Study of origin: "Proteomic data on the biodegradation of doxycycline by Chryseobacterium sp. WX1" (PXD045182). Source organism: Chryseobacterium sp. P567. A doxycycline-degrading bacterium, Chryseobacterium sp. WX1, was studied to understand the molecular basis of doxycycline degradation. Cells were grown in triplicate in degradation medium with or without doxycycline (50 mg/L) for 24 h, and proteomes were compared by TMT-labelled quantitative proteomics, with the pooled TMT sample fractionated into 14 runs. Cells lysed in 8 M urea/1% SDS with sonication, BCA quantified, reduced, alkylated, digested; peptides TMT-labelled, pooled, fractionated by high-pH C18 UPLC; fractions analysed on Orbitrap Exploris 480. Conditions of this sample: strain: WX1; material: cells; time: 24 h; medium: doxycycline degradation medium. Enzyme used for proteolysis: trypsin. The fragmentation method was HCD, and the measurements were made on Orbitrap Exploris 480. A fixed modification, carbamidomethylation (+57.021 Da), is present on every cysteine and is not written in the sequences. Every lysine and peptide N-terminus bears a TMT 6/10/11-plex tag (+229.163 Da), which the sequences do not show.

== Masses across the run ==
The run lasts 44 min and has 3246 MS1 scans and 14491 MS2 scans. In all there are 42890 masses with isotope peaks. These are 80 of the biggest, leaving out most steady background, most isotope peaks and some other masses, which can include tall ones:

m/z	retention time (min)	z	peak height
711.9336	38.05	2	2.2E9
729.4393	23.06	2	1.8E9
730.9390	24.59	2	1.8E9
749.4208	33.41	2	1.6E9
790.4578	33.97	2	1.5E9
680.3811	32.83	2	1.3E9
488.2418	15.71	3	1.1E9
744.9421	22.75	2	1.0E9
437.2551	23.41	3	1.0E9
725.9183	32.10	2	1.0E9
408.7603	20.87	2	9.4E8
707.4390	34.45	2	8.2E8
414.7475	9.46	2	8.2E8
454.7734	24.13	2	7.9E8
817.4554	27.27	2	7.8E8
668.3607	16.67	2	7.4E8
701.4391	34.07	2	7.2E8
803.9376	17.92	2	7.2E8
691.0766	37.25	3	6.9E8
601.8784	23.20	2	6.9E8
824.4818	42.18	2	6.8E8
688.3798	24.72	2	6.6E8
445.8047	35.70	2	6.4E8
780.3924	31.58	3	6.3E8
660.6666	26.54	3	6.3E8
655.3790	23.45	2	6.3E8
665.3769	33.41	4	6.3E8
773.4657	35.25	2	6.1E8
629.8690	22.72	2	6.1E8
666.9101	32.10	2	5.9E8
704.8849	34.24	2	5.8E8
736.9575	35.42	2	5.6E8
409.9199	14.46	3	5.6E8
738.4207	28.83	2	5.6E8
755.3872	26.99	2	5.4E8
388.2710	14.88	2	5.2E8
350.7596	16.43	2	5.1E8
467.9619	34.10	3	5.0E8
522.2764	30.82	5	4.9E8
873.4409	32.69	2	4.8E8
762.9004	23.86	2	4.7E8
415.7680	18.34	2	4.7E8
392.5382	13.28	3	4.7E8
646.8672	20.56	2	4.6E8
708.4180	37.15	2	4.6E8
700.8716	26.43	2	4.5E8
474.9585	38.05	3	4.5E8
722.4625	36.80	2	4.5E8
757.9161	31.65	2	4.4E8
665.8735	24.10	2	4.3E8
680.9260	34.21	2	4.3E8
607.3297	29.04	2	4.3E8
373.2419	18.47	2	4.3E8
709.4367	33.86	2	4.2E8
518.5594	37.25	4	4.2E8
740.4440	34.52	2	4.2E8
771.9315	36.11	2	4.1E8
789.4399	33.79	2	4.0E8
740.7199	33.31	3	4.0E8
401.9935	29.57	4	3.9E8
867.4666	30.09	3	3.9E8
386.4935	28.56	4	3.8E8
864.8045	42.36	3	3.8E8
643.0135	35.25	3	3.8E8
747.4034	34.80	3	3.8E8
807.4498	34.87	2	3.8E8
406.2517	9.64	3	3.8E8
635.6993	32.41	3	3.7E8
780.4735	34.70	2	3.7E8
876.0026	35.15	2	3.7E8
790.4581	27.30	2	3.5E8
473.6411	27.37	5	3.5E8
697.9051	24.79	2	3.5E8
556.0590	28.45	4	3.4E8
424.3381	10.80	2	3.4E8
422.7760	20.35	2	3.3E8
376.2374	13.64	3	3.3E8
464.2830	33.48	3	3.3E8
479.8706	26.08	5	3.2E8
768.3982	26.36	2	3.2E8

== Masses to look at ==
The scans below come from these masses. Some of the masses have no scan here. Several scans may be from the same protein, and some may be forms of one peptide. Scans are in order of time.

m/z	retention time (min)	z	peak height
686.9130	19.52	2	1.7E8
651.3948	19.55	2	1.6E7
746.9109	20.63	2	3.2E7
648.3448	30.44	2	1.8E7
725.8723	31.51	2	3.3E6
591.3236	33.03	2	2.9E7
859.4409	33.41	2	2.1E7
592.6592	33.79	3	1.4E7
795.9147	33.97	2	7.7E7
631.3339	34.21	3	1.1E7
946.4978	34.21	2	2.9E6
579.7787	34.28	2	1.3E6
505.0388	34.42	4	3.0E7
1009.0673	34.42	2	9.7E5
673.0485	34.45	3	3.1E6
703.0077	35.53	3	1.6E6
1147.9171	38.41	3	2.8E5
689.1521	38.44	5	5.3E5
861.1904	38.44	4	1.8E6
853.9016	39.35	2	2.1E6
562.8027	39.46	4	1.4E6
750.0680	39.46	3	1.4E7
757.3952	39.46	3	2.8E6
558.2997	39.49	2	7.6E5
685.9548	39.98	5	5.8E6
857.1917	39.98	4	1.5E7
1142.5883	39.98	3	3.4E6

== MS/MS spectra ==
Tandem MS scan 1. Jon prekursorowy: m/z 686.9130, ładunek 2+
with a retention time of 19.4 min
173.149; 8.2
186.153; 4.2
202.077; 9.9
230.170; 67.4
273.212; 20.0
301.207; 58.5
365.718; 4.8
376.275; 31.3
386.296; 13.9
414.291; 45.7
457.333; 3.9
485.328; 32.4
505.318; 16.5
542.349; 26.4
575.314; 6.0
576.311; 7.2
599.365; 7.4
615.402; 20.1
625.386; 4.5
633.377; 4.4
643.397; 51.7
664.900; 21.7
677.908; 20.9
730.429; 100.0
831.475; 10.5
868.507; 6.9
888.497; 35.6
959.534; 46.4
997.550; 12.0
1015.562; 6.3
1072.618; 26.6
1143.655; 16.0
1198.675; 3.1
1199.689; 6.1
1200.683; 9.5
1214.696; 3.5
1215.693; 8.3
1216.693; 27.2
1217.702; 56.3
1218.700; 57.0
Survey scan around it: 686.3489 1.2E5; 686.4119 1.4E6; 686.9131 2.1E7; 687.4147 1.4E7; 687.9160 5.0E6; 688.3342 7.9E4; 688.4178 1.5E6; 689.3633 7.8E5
Labelled peaks: 230.170 -> cleaved tag, 273.212 -> a(1), 301.207 -> b(1), 365.718 -> y(4)^2+, 376.275 -> y(1), 386.296 -> a(2), 414.291 -> b(2), 457.333 -> a(3), 485.328 -> b(3), 505.318 -> y(2), 542.349 -> b(4), 615.402 -> a(5), 625.386 -> b(5)-18, 633.377 -> y(3), 643.397 -> b(5), 677.908 -> precursor-18^2+, 730.429 -> y(4), 831.475 -> y(5), 868.507 -> b(7), 888.497 -> y(6), 959.534 -> y(7), 997.550 -> b(8), 1072.618 -> y(8)
What it could be:
1) AIAGTPQEK (firm)
Source protein: Superoxide dismutase (EU348_12600, A0A411DNS1, Chryseobacterium indologenes)

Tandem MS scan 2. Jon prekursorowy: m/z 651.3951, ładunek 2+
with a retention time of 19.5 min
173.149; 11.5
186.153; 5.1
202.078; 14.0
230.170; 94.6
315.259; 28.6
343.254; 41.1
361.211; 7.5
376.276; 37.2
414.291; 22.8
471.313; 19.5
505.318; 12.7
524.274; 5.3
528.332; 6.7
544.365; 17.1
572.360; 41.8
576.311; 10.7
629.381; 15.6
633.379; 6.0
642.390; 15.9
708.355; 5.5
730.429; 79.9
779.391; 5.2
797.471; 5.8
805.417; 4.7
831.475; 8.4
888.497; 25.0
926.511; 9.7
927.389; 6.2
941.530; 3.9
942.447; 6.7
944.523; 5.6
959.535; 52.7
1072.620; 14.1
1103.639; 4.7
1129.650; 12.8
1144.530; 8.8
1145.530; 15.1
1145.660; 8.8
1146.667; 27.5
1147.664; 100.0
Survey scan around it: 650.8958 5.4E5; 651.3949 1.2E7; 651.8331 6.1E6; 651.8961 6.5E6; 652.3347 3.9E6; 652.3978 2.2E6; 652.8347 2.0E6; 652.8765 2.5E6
Relative to scan 1, this peptide measures about 71.04 Da lighter. The peaks in common include scan 1's y(1), y(2), y(3), y(4), y(5), y(6) and y(7). Shifted by that mass: that scan's b(2) to 343.254 (b(1) here), b(3) to 414.291 (b(2) here), b(4) to 471.313 (b(3) here), b(5) to 572.360 (b(4) here), b(7) to 797.471 (b(6) here).
Labelled peaks: 230.170 -> cleaved tag, 315.259 -> a(1), 343.254 -> b(1), 376.276 -> y(1), 414.291 -> b(2), 471.313 -> b(3), 505.318 -> y(2), 544.365 -> a(4), 572.360 -> b(4), 633.379 -> y(3), 642.390 -> precursor-18^2+, 730.429 -> y(4), 797.471 -> b(6), 831.475 -> y(5), 888.497 -> y(6), 926.511 -> b(7), 941.530 -> y(7)-18, 959.535 -> y(7)
What it could be:
1) IAGTPQEK (firm)
Source protein: Superoxide dismutase (EU348_12600, A0A411DNS1, Chryseobacterium indologenes)

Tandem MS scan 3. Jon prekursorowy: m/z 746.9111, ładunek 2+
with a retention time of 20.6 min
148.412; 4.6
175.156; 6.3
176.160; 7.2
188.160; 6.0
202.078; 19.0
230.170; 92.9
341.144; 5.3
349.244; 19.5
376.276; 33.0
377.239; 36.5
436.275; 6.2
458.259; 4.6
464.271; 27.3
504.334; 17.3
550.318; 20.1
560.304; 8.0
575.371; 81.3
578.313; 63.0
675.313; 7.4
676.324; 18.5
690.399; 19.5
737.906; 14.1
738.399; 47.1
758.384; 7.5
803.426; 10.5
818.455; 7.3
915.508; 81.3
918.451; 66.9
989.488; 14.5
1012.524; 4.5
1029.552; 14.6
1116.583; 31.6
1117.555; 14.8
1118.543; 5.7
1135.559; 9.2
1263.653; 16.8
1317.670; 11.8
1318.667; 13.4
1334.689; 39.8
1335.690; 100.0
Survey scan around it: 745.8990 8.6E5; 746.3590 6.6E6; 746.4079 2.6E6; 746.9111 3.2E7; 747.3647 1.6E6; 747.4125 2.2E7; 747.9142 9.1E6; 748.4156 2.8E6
Labelled peaks: 230.170 -> cleaved tag, 341.144 -> PQD internal, 349.244 -> a(1), 376.276 -> y(1), 377.239 -> b(1), 436.275 -> a(2), 458.259 -> y(6)^2+, 464.271 -> b(2), 504.334 -> y(2), 550.318 -> a(3), 560.304 -> b(3)-18, 575.371 -> y(3), 578.313 -> b(3), 690.399 -> y(4), 737.906 -> precursor-18^2+, 738.399 -> precursor-17^2+, 803.426 -> b(5), 818.455 -> y(5), 915.508 -> y(6), 918.451 -> b(6), 989.488 -> b(7), 1012.524 -> y(7)-17, 1029.552 -> y(7), 1116.583 -> y(8), 1117.555 -> b(8)
What it could be:
1) FSNPQDAQK (firm)
Source protein: DUF4872 domain-containing protein (EU348_12835, A0A411DNZ3, Chryseobacterium indologenes)

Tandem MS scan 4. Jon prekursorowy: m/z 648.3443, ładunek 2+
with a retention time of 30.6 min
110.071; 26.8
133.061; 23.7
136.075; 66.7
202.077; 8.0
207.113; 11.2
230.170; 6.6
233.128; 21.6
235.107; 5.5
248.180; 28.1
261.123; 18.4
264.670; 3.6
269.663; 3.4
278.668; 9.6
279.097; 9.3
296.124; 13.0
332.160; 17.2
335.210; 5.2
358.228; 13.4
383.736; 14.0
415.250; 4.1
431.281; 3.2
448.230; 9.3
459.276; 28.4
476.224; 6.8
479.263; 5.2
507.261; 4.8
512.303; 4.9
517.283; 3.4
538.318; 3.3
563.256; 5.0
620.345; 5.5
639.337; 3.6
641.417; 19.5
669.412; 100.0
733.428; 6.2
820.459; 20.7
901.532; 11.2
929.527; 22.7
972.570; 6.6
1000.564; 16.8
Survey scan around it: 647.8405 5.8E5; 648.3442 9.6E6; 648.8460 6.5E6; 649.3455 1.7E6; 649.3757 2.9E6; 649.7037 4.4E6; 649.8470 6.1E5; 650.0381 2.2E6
Labelled peaks: 133.061 -> y(1), 136.075 -> immonium Y, 207.113 -> YA-28 internal, 230.170 -> cleaved tag, 233.128 -> PY-28 internal, 235.107 -> YA internal, 261.123 -> PY internal, 279.097 -> y(2)-17, 296.124 -> y(2), 332.160 -> PYA internal, 358.228 -> b(1), 431.281 -> a(2), 459.276 -> b(2), 538.318 -> b(3)-18, 639.337 -> precursor-18^2+, 641.417 -> a(4), 669.412 -> b(4), 901.532 -> a(6), 929.527 -> b(6), 972.570 -> a(7), 1000.564 -> b(7)
What it could be:
1) QTPLPYAYN (firm)
Source protein: Superoxide dismutase (EU348_12600, A0A411DNS1, Chryseobacterium indologenes)

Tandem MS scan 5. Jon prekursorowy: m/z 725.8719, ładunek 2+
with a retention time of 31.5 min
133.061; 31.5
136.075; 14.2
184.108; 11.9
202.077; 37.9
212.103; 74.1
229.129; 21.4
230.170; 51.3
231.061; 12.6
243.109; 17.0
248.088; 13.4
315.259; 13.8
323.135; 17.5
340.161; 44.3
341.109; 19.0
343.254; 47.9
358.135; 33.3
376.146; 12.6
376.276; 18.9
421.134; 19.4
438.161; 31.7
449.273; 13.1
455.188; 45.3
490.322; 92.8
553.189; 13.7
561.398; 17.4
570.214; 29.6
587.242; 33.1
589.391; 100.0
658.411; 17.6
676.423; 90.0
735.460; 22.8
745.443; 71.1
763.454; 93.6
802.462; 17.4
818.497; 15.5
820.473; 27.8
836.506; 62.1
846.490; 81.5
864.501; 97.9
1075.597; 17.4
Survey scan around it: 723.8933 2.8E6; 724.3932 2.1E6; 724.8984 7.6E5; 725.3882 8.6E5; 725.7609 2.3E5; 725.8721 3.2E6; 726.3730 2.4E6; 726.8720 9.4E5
Labelled peaks: 133.061 -> y(1), 184.108 -> PN-28 internal, 212.103 -> PN internal, 230.170 -> cleaved tag, 231.061 -> y(2)-17, 243.109 -> NQ internal, 248.088 -> y(2), 315.259 -> a(1), 340.161 -> PNQ internal, 343.254 -> b(1), 358.135 -> y(3)-18, 376.146 -> y(3), 455.188 -> PNQD internal, 490.322 -> b(2), 561.398 -> a(3), 570.214 -> y(5)-17, 587.242 -> y(5), 589.391 -> b(3), 658.411 -> b(4)-18, 676.423 -> b(4), 735.460 -> a(5), 745.443 -> b(5)-18, 763.454 -> b(5), 836.506 -> a(6), 846.490 -> b(6)-18, 864.501 -> b(6), 1075.597 -> b(8)
What it could be:
1) LFVSSTPNQDN (firm)
Source protein: Superoxide dismutase (EU348_12600, A0A411DNS1, Chryseobacterium indologenes)

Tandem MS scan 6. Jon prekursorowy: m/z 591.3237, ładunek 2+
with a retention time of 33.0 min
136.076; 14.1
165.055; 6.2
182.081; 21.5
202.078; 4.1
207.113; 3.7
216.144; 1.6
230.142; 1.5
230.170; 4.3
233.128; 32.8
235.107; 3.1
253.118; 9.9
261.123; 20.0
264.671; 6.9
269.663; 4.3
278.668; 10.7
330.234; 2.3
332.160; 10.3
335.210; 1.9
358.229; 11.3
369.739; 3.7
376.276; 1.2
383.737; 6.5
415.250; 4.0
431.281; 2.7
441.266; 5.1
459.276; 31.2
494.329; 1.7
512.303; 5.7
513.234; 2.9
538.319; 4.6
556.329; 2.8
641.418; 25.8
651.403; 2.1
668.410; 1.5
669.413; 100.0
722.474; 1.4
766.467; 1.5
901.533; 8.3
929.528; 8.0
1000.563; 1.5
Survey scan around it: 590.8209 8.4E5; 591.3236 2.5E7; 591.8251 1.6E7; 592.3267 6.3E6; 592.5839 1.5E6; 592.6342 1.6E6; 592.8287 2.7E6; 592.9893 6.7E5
Against scan 4, the neutral mass is about 114.04 Da lighter. Shared peaks include that scan's b(1), b(2), b(4), b(6) and b(7). Shifted by that mass: that scan's y(2) to 182.081 (y(1) here).
Labelled peaks: 136.076 -> immonium Y, 182.081 -> y(1), 230.170 -> cleaved tag, 233.128 -> PY-28 internal, 235.107 -> y(2)-18, 253.118 -> y(2), 261.123 -> PY internal, 330.234 -> a(1), 332.160 -> PYA internal, 358.229 -> b(1), 431.281 -> a(2), 441.266 -> b(2)-18, 459.276 -> b(2), 513.234 -> y(4), 538.319 -> b(3)-18, 556.329 -> b(3), 641.418 -> a(4), 651.403 -> b(4)-18, 669.413 -> b(4), 766.467 -> b(5), 901.533 -> a(6), 929.528 -> b(6), 1000.563 -> b(7)
What it could be:
1) QTPLPYAY (firm)
Source protein: Superoxide dismutase (EU348_12600, A0A411DNS1, Chryseobacterium indologenes)

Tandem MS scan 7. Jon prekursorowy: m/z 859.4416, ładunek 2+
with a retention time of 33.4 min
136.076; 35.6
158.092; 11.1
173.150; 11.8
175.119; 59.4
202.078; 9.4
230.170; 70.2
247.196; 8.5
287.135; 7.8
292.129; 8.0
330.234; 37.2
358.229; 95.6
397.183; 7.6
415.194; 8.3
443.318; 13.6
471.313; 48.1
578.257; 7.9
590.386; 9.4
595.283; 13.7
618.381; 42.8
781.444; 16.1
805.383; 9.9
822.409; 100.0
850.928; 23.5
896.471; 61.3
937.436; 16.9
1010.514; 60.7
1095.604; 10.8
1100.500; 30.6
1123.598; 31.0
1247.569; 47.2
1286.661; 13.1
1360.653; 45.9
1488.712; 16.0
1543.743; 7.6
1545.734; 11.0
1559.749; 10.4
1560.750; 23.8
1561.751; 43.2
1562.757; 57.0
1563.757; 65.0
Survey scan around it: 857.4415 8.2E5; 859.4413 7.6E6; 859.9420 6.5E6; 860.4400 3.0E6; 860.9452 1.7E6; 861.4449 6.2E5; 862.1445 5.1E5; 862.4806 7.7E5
Labelled peaks: none
What it could be: unidentified

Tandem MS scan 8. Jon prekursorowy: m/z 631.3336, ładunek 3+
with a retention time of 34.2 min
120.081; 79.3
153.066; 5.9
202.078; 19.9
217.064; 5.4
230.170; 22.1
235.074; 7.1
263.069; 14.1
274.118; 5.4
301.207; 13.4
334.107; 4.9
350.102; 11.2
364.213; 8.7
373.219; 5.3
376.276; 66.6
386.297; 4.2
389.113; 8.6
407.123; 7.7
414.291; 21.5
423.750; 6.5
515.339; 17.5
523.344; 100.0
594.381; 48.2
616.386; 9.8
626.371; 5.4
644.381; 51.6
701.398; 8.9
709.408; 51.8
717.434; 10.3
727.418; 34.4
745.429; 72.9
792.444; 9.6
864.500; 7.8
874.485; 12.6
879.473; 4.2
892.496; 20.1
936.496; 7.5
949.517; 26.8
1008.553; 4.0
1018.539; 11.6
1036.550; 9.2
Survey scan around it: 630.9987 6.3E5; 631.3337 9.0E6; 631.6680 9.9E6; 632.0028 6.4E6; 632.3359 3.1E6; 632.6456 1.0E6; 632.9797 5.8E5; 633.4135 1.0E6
Labelled peaks: 120.081 -> immonium F, 217.064 -> SM(+15.99)-18 internal, 230.170 -> cleaved tag, 235.074 -> SM(+15.99) internal, 263.069 -> M(+15.99)D internal, 301.207 -> b(1), 334.107 -> M(+15.99)DA internal, 350.102 -> SM(+15.99)D internal, 376.276 -> y(1), 386.297 -> a(2), 407.123 -> GSM(+15.99)D internal, 414.291 -> b(2), 515.339 -> b(3), 523.344 -> y(2), 594.381 -> y(3), 616.386 -> a(4), 626.371 -> b(4)-18, 644.381 -> b(4), 709.408 -> y(4), 717.434 -> a(5), 727.418 -> b(5)-18, 745.429 -> b(5), 792.444 -> y(5)-64, 864.500 -> a(6), 874.485 -> b(6)-18, 879.473 -> y(6)-64, 892.496 -> b(6), 936.496 -> y(7)-64, 949.517 -> b(7), 1008.553 -> a(8), 1018.539 -> b(8)-18, 1036.550 -> b(8)
What it could be:
1) AITETFGSM(+15.99)DAFK (firm)
Source protein: Superoxide dismutase (EU348_12600, A0A411DNS1, Chryseobacterium indologenes)

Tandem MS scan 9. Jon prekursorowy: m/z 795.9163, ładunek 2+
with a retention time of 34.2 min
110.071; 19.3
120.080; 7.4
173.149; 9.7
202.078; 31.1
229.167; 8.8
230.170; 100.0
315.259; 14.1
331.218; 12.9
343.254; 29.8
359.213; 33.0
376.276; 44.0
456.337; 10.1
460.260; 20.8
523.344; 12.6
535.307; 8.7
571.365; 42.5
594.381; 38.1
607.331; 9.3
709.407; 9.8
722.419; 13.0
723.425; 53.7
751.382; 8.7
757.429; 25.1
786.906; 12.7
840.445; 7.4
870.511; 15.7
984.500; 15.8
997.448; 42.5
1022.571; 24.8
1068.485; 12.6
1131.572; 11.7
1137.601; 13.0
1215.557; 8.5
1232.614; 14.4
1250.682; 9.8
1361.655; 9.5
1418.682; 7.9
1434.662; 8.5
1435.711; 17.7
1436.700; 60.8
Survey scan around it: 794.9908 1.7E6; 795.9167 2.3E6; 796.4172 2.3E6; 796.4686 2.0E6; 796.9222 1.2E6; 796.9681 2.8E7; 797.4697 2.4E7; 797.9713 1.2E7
Relative to scan 8, the neutral mass is about 301.16 Da lighter. Shared peaks include that scan's y(1), y(2), y(3) and y(4).
Labelled peaks: 120.080 -> immonium F, 230.170 -> cleaved tag, 331.218 -> a(1), 359.213 -> b(1), 376.276 -> y(1), 460.260 -> b(2), 523.344 -> y(2), 594.381 -> y(3), 607.331 -> b(3), 709.407 -> y(4), 751.382 -> b(5), 786.906 -> precursor-18^2+, 840.445 -> y(5), 984.500 -> y(7), 997.448 -> b(7), 1068.485 -> b(8), 1131.572 -> y(8), 1215.557 -> b(9), 1232.614 -> y(9)
What it could be:
1) ETFGSMDAFK (firm)
Source protein: Superoxide dismutase (EU348_12600, A0A411DNS1, Chryseobacterium indologenes)

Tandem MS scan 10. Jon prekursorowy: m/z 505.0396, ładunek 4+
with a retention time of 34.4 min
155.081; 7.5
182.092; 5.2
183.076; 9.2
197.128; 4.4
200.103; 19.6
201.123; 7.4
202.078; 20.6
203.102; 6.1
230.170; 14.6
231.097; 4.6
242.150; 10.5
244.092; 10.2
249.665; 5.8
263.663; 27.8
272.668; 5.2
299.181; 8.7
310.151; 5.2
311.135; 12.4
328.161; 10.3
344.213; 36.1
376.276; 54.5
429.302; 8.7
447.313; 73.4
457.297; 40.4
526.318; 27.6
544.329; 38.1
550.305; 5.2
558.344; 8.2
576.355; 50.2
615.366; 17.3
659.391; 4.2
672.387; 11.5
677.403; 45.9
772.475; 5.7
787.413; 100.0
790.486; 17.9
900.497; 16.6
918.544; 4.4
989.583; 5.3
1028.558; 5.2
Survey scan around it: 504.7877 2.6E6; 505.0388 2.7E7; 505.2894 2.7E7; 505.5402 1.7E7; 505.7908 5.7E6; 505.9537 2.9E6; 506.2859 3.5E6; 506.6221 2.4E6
Labelled peaks: 200.103 -> QA internal, 201.123 -> LS internal, 203.102 -> TE-28 internal, 230.170 -> cleaved tag, 231.097 -> TE internal, 242.150 -> IQ internal, 244.092 -> AGD internal, 328.161 -> QAQ internal, 344.213 -> b(1), 376.276 -> y(1), 429.302 -> a(2), 447.313 -> y(2), 457.297 -> b(2), 526.318 -> b(3)-18, 544.329 -> b(3), 558.344 -> y(3)-18, 576.355 -> y(3), 615.366 -> b(4), 659.391 -> y(4)-18, 672.387 -> b(5), 677.403 -> y(4), 772.475 -> y(5)-18, 787.413 -> b(6), 790.486 -> y(5), 900.497 -> b(7), 918.544 -> y(6), 989.583 -> y(7), 1028.558 -> b(8)
What it could be:
1) NLSAGDIQAQLTEAK (firm)
Source protein: Large ribosomal subunit protein uL29 (rpmC, A0A1Z3W856, Chryseobacterium indologenes)

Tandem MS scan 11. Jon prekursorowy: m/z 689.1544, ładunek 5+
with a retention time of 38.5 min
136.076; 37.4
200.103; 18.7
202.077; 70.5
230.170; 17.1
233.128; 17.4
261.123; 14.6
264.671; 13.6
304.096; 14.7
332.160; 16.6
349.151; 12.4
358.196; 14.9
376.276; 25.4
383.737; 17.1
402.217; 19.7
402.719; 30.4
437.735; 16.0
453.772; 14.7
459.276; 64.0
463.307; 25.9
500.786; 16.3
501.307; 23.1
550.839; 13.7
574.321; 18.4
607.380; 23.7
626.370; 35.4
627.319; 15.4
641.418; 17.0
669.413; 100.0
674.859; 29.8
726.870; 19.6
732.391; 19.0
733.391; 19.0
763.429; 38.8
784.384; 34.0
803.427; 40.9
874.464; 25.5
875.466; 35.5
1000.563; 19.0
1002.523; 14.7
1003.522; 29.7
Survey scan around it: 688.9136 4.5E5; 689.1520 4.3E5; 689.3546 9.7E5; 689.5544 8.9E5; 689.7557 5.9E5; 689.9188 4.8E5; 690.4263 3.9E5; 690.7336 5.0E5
Compared with scan 4, the neutral mass is about 2146.06 Da heavier. Shared peaks include scan 4's b(2), b(4) and b(7).
Labelled peaks: 136.076 -> immonium Y, 230.170 -> cleaved tag, 332.160 -> PYA internal, 349.151 -> AYN internal, 376.276 -> y(1), 459.276 -> b(2), 463.307 -> y(2), 626.370 -> y(3), 627.319 -> y(8)^2+, 641.418 -> a(4), 669.413 -> b(4), 726.870 -> y(10)^2+, 763.429 -> y(4), 784.384 -> y(11)^2+, 1000.563 -> b(7)
What it could be:
1) QTPLPYAYNALEGNIDAQTM(+15.99)EIHYSK (good)
Source protein: Superoxide dismutase (EU348_12600, A0A411DNS1, Chryseobacterium indologenes)

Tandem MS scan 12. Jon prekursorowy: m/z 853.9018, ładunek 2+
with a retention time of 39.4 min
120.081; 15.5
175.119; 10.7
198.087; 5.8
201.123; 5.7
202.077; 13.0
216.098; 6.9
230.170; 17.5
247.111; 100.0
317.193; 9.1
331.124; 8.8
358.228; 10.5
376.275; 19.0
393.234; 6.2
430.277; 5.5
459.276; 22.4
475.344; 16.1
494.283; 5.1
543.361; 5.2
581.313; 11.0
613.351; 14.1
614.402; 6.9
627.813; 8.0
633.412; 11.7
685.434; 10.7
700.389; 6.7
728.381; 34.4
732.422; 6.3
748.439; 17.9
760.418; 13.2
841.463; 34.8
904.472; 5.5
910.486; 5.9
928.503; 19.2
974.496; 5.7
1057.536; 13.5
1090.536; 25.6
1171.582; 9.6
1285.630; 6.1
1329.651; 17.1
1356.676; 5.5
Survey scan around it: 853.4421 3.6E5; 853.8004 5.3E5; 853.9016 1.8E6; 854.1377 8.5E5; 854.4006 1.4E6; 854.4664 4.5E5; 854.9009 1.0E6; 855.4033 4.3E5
Labelled peaks: 120.081 -> immonium F, 198.087 -> NT-18 internal, 201.123 -> IS internal, 216.098 -> NT internal, 230.170 -> cleaved tag, 247.111 -> y(2), 331.124 -> SEN internal, 393.234 -> b(1), 494.283 -> b(2), 581.313 -> b(3), 700.389 -> a(4), 728.381 -> b(4), 841.463 -> b(5), 910.486 -> b(6)-18, 928.503 -> b(6), 1057.536 -> b(7), 1171.582 -> b(8), 1329.651 -> b(10)
What it could be:
1) YTSFISENTGMPM (firm)
Source protein: NAD-dependent epimerase/dehydratase family protein (EG352_22575, A0AAD1DX83, Chryseobacterium indologenes)

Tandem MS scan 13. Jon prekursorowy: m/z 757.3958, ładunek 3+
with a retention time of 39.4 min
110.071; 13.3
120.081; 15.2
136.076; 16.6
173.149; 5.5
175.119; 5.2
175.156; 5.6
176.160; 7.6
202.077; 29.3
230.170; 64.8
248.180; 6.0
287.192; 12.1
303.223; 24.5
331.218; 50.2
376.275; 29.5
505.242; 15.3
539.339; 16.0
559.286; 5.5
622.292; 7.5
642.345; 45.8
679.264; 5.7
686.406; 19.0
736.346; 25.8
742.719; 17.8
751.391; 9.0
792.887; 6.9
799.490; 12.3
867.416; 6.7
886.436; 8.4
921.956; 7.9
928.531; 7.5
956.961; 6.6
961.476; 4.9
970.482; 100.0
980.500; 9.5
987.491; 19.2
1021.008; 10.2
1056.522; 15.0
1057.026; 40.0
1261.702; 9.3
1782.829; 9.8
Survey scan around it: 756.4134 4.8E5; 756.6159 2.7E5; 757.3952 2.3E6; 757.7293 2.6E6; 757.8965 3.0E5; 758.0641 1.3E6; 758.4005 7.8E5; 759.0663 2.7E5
Labelled peaks: 120.081 -> immonium F, 136.076 -> immonium Y, 230.170 -> cleaved tag, 303.223 -> a(1), 331.218 -> b(1), 376.275 -> y(1), 539.339 -> y(2), 686.406 -> y(3), 751.391 -> precursor-18^3+, 799.490 -> y(4), 886.436 -> y(14)^2+, 921.956 -> y(15)^2+, 928.531 -> y(5), 961.476 -> y(16)-18^2+, 970.482 -> y(16)^2+, 1261.702 -> y(8)
What it could be:
1) TPAGGGTTDYAVEIFYK, carrying a sodium ion in place of a proton (+21.982 Da) at an undetermined site (good)
Source protein: NAD-dependent epimerase/dehydratase family protein (EG352_22575, A0AAD1DX83, Chryseobacterium indologenes)

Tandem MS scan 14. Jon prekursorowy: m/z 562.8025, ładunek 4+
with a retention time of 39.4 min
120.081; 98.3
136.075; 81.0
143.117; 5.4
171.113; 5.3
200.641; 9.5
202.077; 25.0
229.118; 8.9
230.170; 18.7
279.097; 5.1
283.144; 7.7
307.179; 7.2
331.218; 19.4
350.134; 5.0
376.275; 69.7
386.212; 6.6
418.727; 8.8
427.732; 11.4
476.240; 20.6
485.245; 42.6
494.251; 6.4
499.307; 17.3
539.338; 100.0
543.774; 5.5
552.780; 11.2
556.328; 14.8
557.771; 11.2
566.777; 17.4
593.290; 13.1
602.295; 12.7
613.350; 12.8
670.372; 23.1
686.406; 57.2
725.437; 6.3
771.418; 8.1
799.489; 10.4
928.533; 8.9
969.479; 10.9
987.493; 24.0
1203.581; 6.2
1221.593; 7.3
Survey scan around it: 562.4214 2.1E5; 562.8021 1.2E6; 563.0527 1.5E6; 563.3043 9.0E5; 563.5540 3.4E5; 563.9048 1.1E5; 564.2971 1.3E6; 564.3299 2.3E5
Compared with scan 13, the neutral mass is about 21.98 Da lighter. The peaks in common include scan 13's b(1), y(1), y(2), y(3), y(4) and y(5).
Labelled peaks: 120.081 -> immonium F, 136.075 -> immonium Y, 143.117 -> AV-28 internal, 171.113 -> AV internal, 229.118 -> VE internal, 230.170 -> cleaved tag, 279.097 -> DY internal, 331.218 -> b(1), 350.134 -> DYA internal, 376.275 -> y(1), 499.307 -> b(3), 539.338 -> y(2), 556.328 -> b(4), 613.350 -> b(5), 670.372 -> b(6), 686.406 -> y(3), 771.418 -> b(7), 799.489 -> y(4), 928.533 -> y(5), 969.479 -> b(9)-18, 987.493 -> b(9), 1203.581 -> b(11)-18, 1221.593 -> b(11)
What it could be:
1) TPAGGGTTDYAVEIFYK (firm)
Source protein: NAD-dependent epimerase/dehydratase family protein (EG352_22575, A0AAD1DX83, Chryseobacterium indologenes)

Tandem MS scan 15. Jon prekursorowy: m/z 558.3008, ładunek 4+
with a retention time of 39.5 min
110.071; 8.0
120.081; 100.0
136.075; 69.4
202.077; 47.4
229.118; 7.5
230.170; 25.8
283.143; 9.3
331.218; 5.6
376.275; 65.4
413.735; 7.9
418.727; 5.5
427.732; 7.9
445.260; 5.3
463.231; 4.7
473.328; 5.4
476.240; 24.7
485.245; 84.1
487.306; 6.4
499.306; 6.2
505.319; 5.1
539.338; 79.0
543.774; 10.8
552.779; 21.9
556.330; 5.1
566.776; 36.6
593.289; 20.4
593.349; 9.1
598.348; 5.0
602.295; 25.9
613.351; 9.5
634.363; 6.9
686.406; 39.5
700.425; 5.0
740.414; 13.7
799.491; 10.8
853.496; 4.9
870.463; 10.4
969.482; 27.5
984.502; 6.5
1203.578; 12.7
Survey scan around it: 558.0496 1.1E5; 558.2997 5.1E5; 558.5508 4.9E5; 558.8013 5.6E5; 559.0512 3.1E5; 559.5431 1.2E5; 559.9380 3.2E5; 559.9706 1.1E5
Labelled peaks: 120.081 -> immonium F, 136.075 -> immonium Y, 229.118 -> VE internal, 230.170 -> cleaved tag, 331.218 -> b(1), 376.275 -> y(1), 499.306 -> b(3), 539.338 -> y(2), 556.330 -> b(4), 613.351 -> b(5), 686.406 -> y(3), 799.491 -> y(4), 969.482 -> b(9), 1203.578 -> b(11)
What it could be:
1) TPAGGGT(-18.01)TDYAVEIFYK (tentative)
2) TPAGGGTT(-18.01)DYAVEIFYK (tentative)
3) TPAGGGTTD(-18.01)YAVEIFYK (speculative)
Source protein: NAD-dependent epimerase/dehydratase family protein (EG352_22575, A0AAD1DX83, Chryseobacterium indologenes)

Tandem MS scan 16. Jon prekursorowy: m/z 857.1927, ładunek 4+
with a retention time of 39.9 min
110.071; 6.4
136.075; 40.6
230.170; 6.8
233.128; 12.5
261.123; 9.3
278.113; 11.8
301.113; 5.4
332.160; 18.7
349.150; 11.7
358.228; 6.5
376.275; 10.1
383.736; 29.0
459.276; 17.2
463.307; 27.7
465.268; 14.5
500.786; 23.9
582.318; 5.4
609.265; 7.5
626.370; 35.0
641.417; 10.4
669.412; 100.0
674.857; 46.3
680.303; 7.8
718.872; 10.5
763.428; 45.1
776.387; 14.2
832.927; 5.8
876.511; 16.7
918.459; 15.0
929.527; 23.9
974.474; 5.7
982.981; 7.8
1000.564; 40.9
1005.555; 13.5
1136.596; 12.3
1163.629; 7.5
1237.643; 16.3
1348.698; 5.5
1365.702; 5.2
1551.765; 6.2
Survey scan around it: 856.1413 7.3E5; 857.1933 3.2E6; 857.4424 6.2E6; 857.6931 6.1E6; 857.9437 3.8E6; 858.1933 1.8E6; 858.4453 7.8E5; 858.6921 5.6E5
Compared with scan 11, the neutral mass is about 15.99 Da lighter. Shared peaks include scan 11's b(2), b(4), b(7), y(1), y(2), y(3) and y(4). Moved by the same mass, divided by the ion's charge: that scan's y(10)^2+ to 718.872, y(11)^2+ to 776.387.
Labelled peaks: 110.071 -> immonium H, 136.075 -> immonium Y, 230.170 -> cleaved tag, 233.128 -> PY-28 internal, 261.123 -> PY internal, 278.113 -> YN internal, 301.113 -> EGN internal, 332.160 -> PYA internal, 349.150 -> AYN internal, 358.228 -> b(1), 376.275 -> y(1), 459.276 -> b(2), 463.307 -> y(2), 609.265 -> PYAYN internal, 626.370 -> y(3), 641.417 -> a(4), 669.412 -> b(4), 680.303 -> PYAYNA internal, 718.872 -> y(10)^2+, 763.428 -> y(4), 776.387 -> y(11)^2+, 832.927 -> y(12)^2+, 876.511 -> y(5), 918.459 -> y(14)^2+, 929.527 -> b(6), 974.474 -> y(15)-17^2+, 982.981 -> y(15)^2+, 1000.564 -> b(7), 1005.555 -> y(6), 1136.596 -> y(7), 1163.629 -> b(8), 1237.643 -> y(8), 1348.698 -> b(10), 1365.702 -> y(9), 1551.765 -> y(11)
What it could be:
1) QTPLPYAYNALEGNIDAQTMEIHYSK (firm)
Source protein: Superoxide dismutase (EU348_12600, A0A411DNS1, Chryseobacterium indologenes)

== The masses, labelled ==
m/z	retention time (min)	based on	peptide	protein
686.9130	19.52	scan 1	AIAGTPQEK	Superoxide dismutase (A0A411DNS1)
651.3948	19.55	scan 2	IAGTPQEK	Superoxide dismutase (A0A411DNS1)
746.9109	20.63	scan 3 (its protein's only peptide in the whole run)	FSNPQDAQK	DUF4872 domain-containing protein (A0A411DNZ3) (rests on one peptide)
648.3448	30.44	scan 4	QTPLPYAYN	Superoxide dismutase (A0A411DNS1)
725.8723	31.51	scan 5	LFVSSTPNQDN	Superoxide dismutase (A0A411DNS1)
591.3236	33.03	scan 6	QTPLPYAY	Superoxide dismutase (A0A411DNS1)
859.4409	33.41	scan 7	unknown	-
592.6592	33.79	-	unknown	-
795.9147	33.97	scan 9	ETFGSMDAFK	Superoxide dismutase (A0A411DNS1)
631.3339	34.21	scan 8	AITETFGSM(+15.99)DAFK	Superoxide dismutase (A0A411DNS1)
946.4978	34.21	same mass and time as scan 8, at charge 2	AITETFGSM(+15.99)DAFK	Superoxide dismutase (A0A411DNS1)
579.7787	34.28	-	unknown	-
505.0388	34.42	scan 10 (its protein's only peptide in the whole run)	NLSAGDIQAQLTEAK	rpmC (rests on one peptide)
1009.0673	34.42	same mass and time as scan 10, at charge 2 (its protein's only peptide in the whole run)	NLSAGDIQAQLTEAK	rpmC (rests on one peptide)
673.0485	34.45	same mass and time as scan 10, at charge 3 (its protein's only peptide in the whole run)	NLSAGDIQAQLTEAK	rpmC (rests on one peptide)
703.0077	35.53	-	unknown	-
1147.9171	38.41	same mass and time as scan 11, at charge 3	QTPLPYAYNALEGNIDAQTM(+15.99)EIHYSK	Superoxide dismutase (A0A411DNS1)
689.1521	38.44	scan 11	QTPLPYAYNALEGNIDAQTM(+15.99)EIHYSK	Superoxide dismutase (A0A411DNS1)
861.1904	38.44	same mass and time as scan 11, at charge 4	QTPLPYAYNALEGNIDAQTM(+15.99)EIHYSK	Superoxide dismutase (A0A411DNS1)
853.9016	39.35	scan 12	YTSFISENTGMPM	NAD-dependent epimerase/dehydratase family protein (A0AAD1DX83)
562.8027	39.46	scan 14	TPAGGGTTDYAVEIFYK	NAD-dependent epimerase/dehydratase family protein (A0AAD1DX83)
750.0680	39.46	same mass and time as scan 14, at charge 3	TPAGGGTTDYAVEIFYK	NAD-dependent epimerase/dehydratase family protein (A0AAD1DX83)
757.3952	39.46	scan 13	TPAGGGTTDYAVEIFYK, carrying a sodium ion in place of a proton (+21.982 Da) at an undetermined site	NAD-dependent epimerase/dehydratase family protein (A0AAD1DX83)
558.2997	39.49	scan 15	TPAGGGT(-18.01)TDYAVEIFYK (site uncertain)	NAD-dependent epimerase/dehydratase family protein (A0AAD1DX83)
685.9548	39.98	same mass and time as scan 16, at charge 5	QTPLPYAYNALEGNIDAQTMEIHYSK	Superoxide dismutase (A0A411DNS1)
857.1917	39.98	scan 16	QTPLPYAYNALEGNIDAQTMEIHYSK	Superoxide dismutase (A0A411DNS1)
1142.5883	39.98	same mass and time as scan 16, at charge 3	QTPLPYAYNALEGNIDAQTMEIHYSK	Superoxide dismutase (A0A411DNS1)

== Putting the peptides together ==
- Scans 1, 2, 4, 5, 6, 8, 9, 11 and 16: 8 peptides of Superoxide dismutase (EU348_12600, A0A411DNS1, Chryseobacterium indologenes). These scans cover residues 24-49, 61-69, 118-130 and 156-166 of its 224 residues.
- Scans 12, 13, 14 and 15: 2 peptides of NAD-dependent epimerase/dehydratase family protein (EG352_22575, A0AAD1DX83, Chryseobacterium indologenes). These scans cover residues 181-197 and 204-216 of its 321 residues.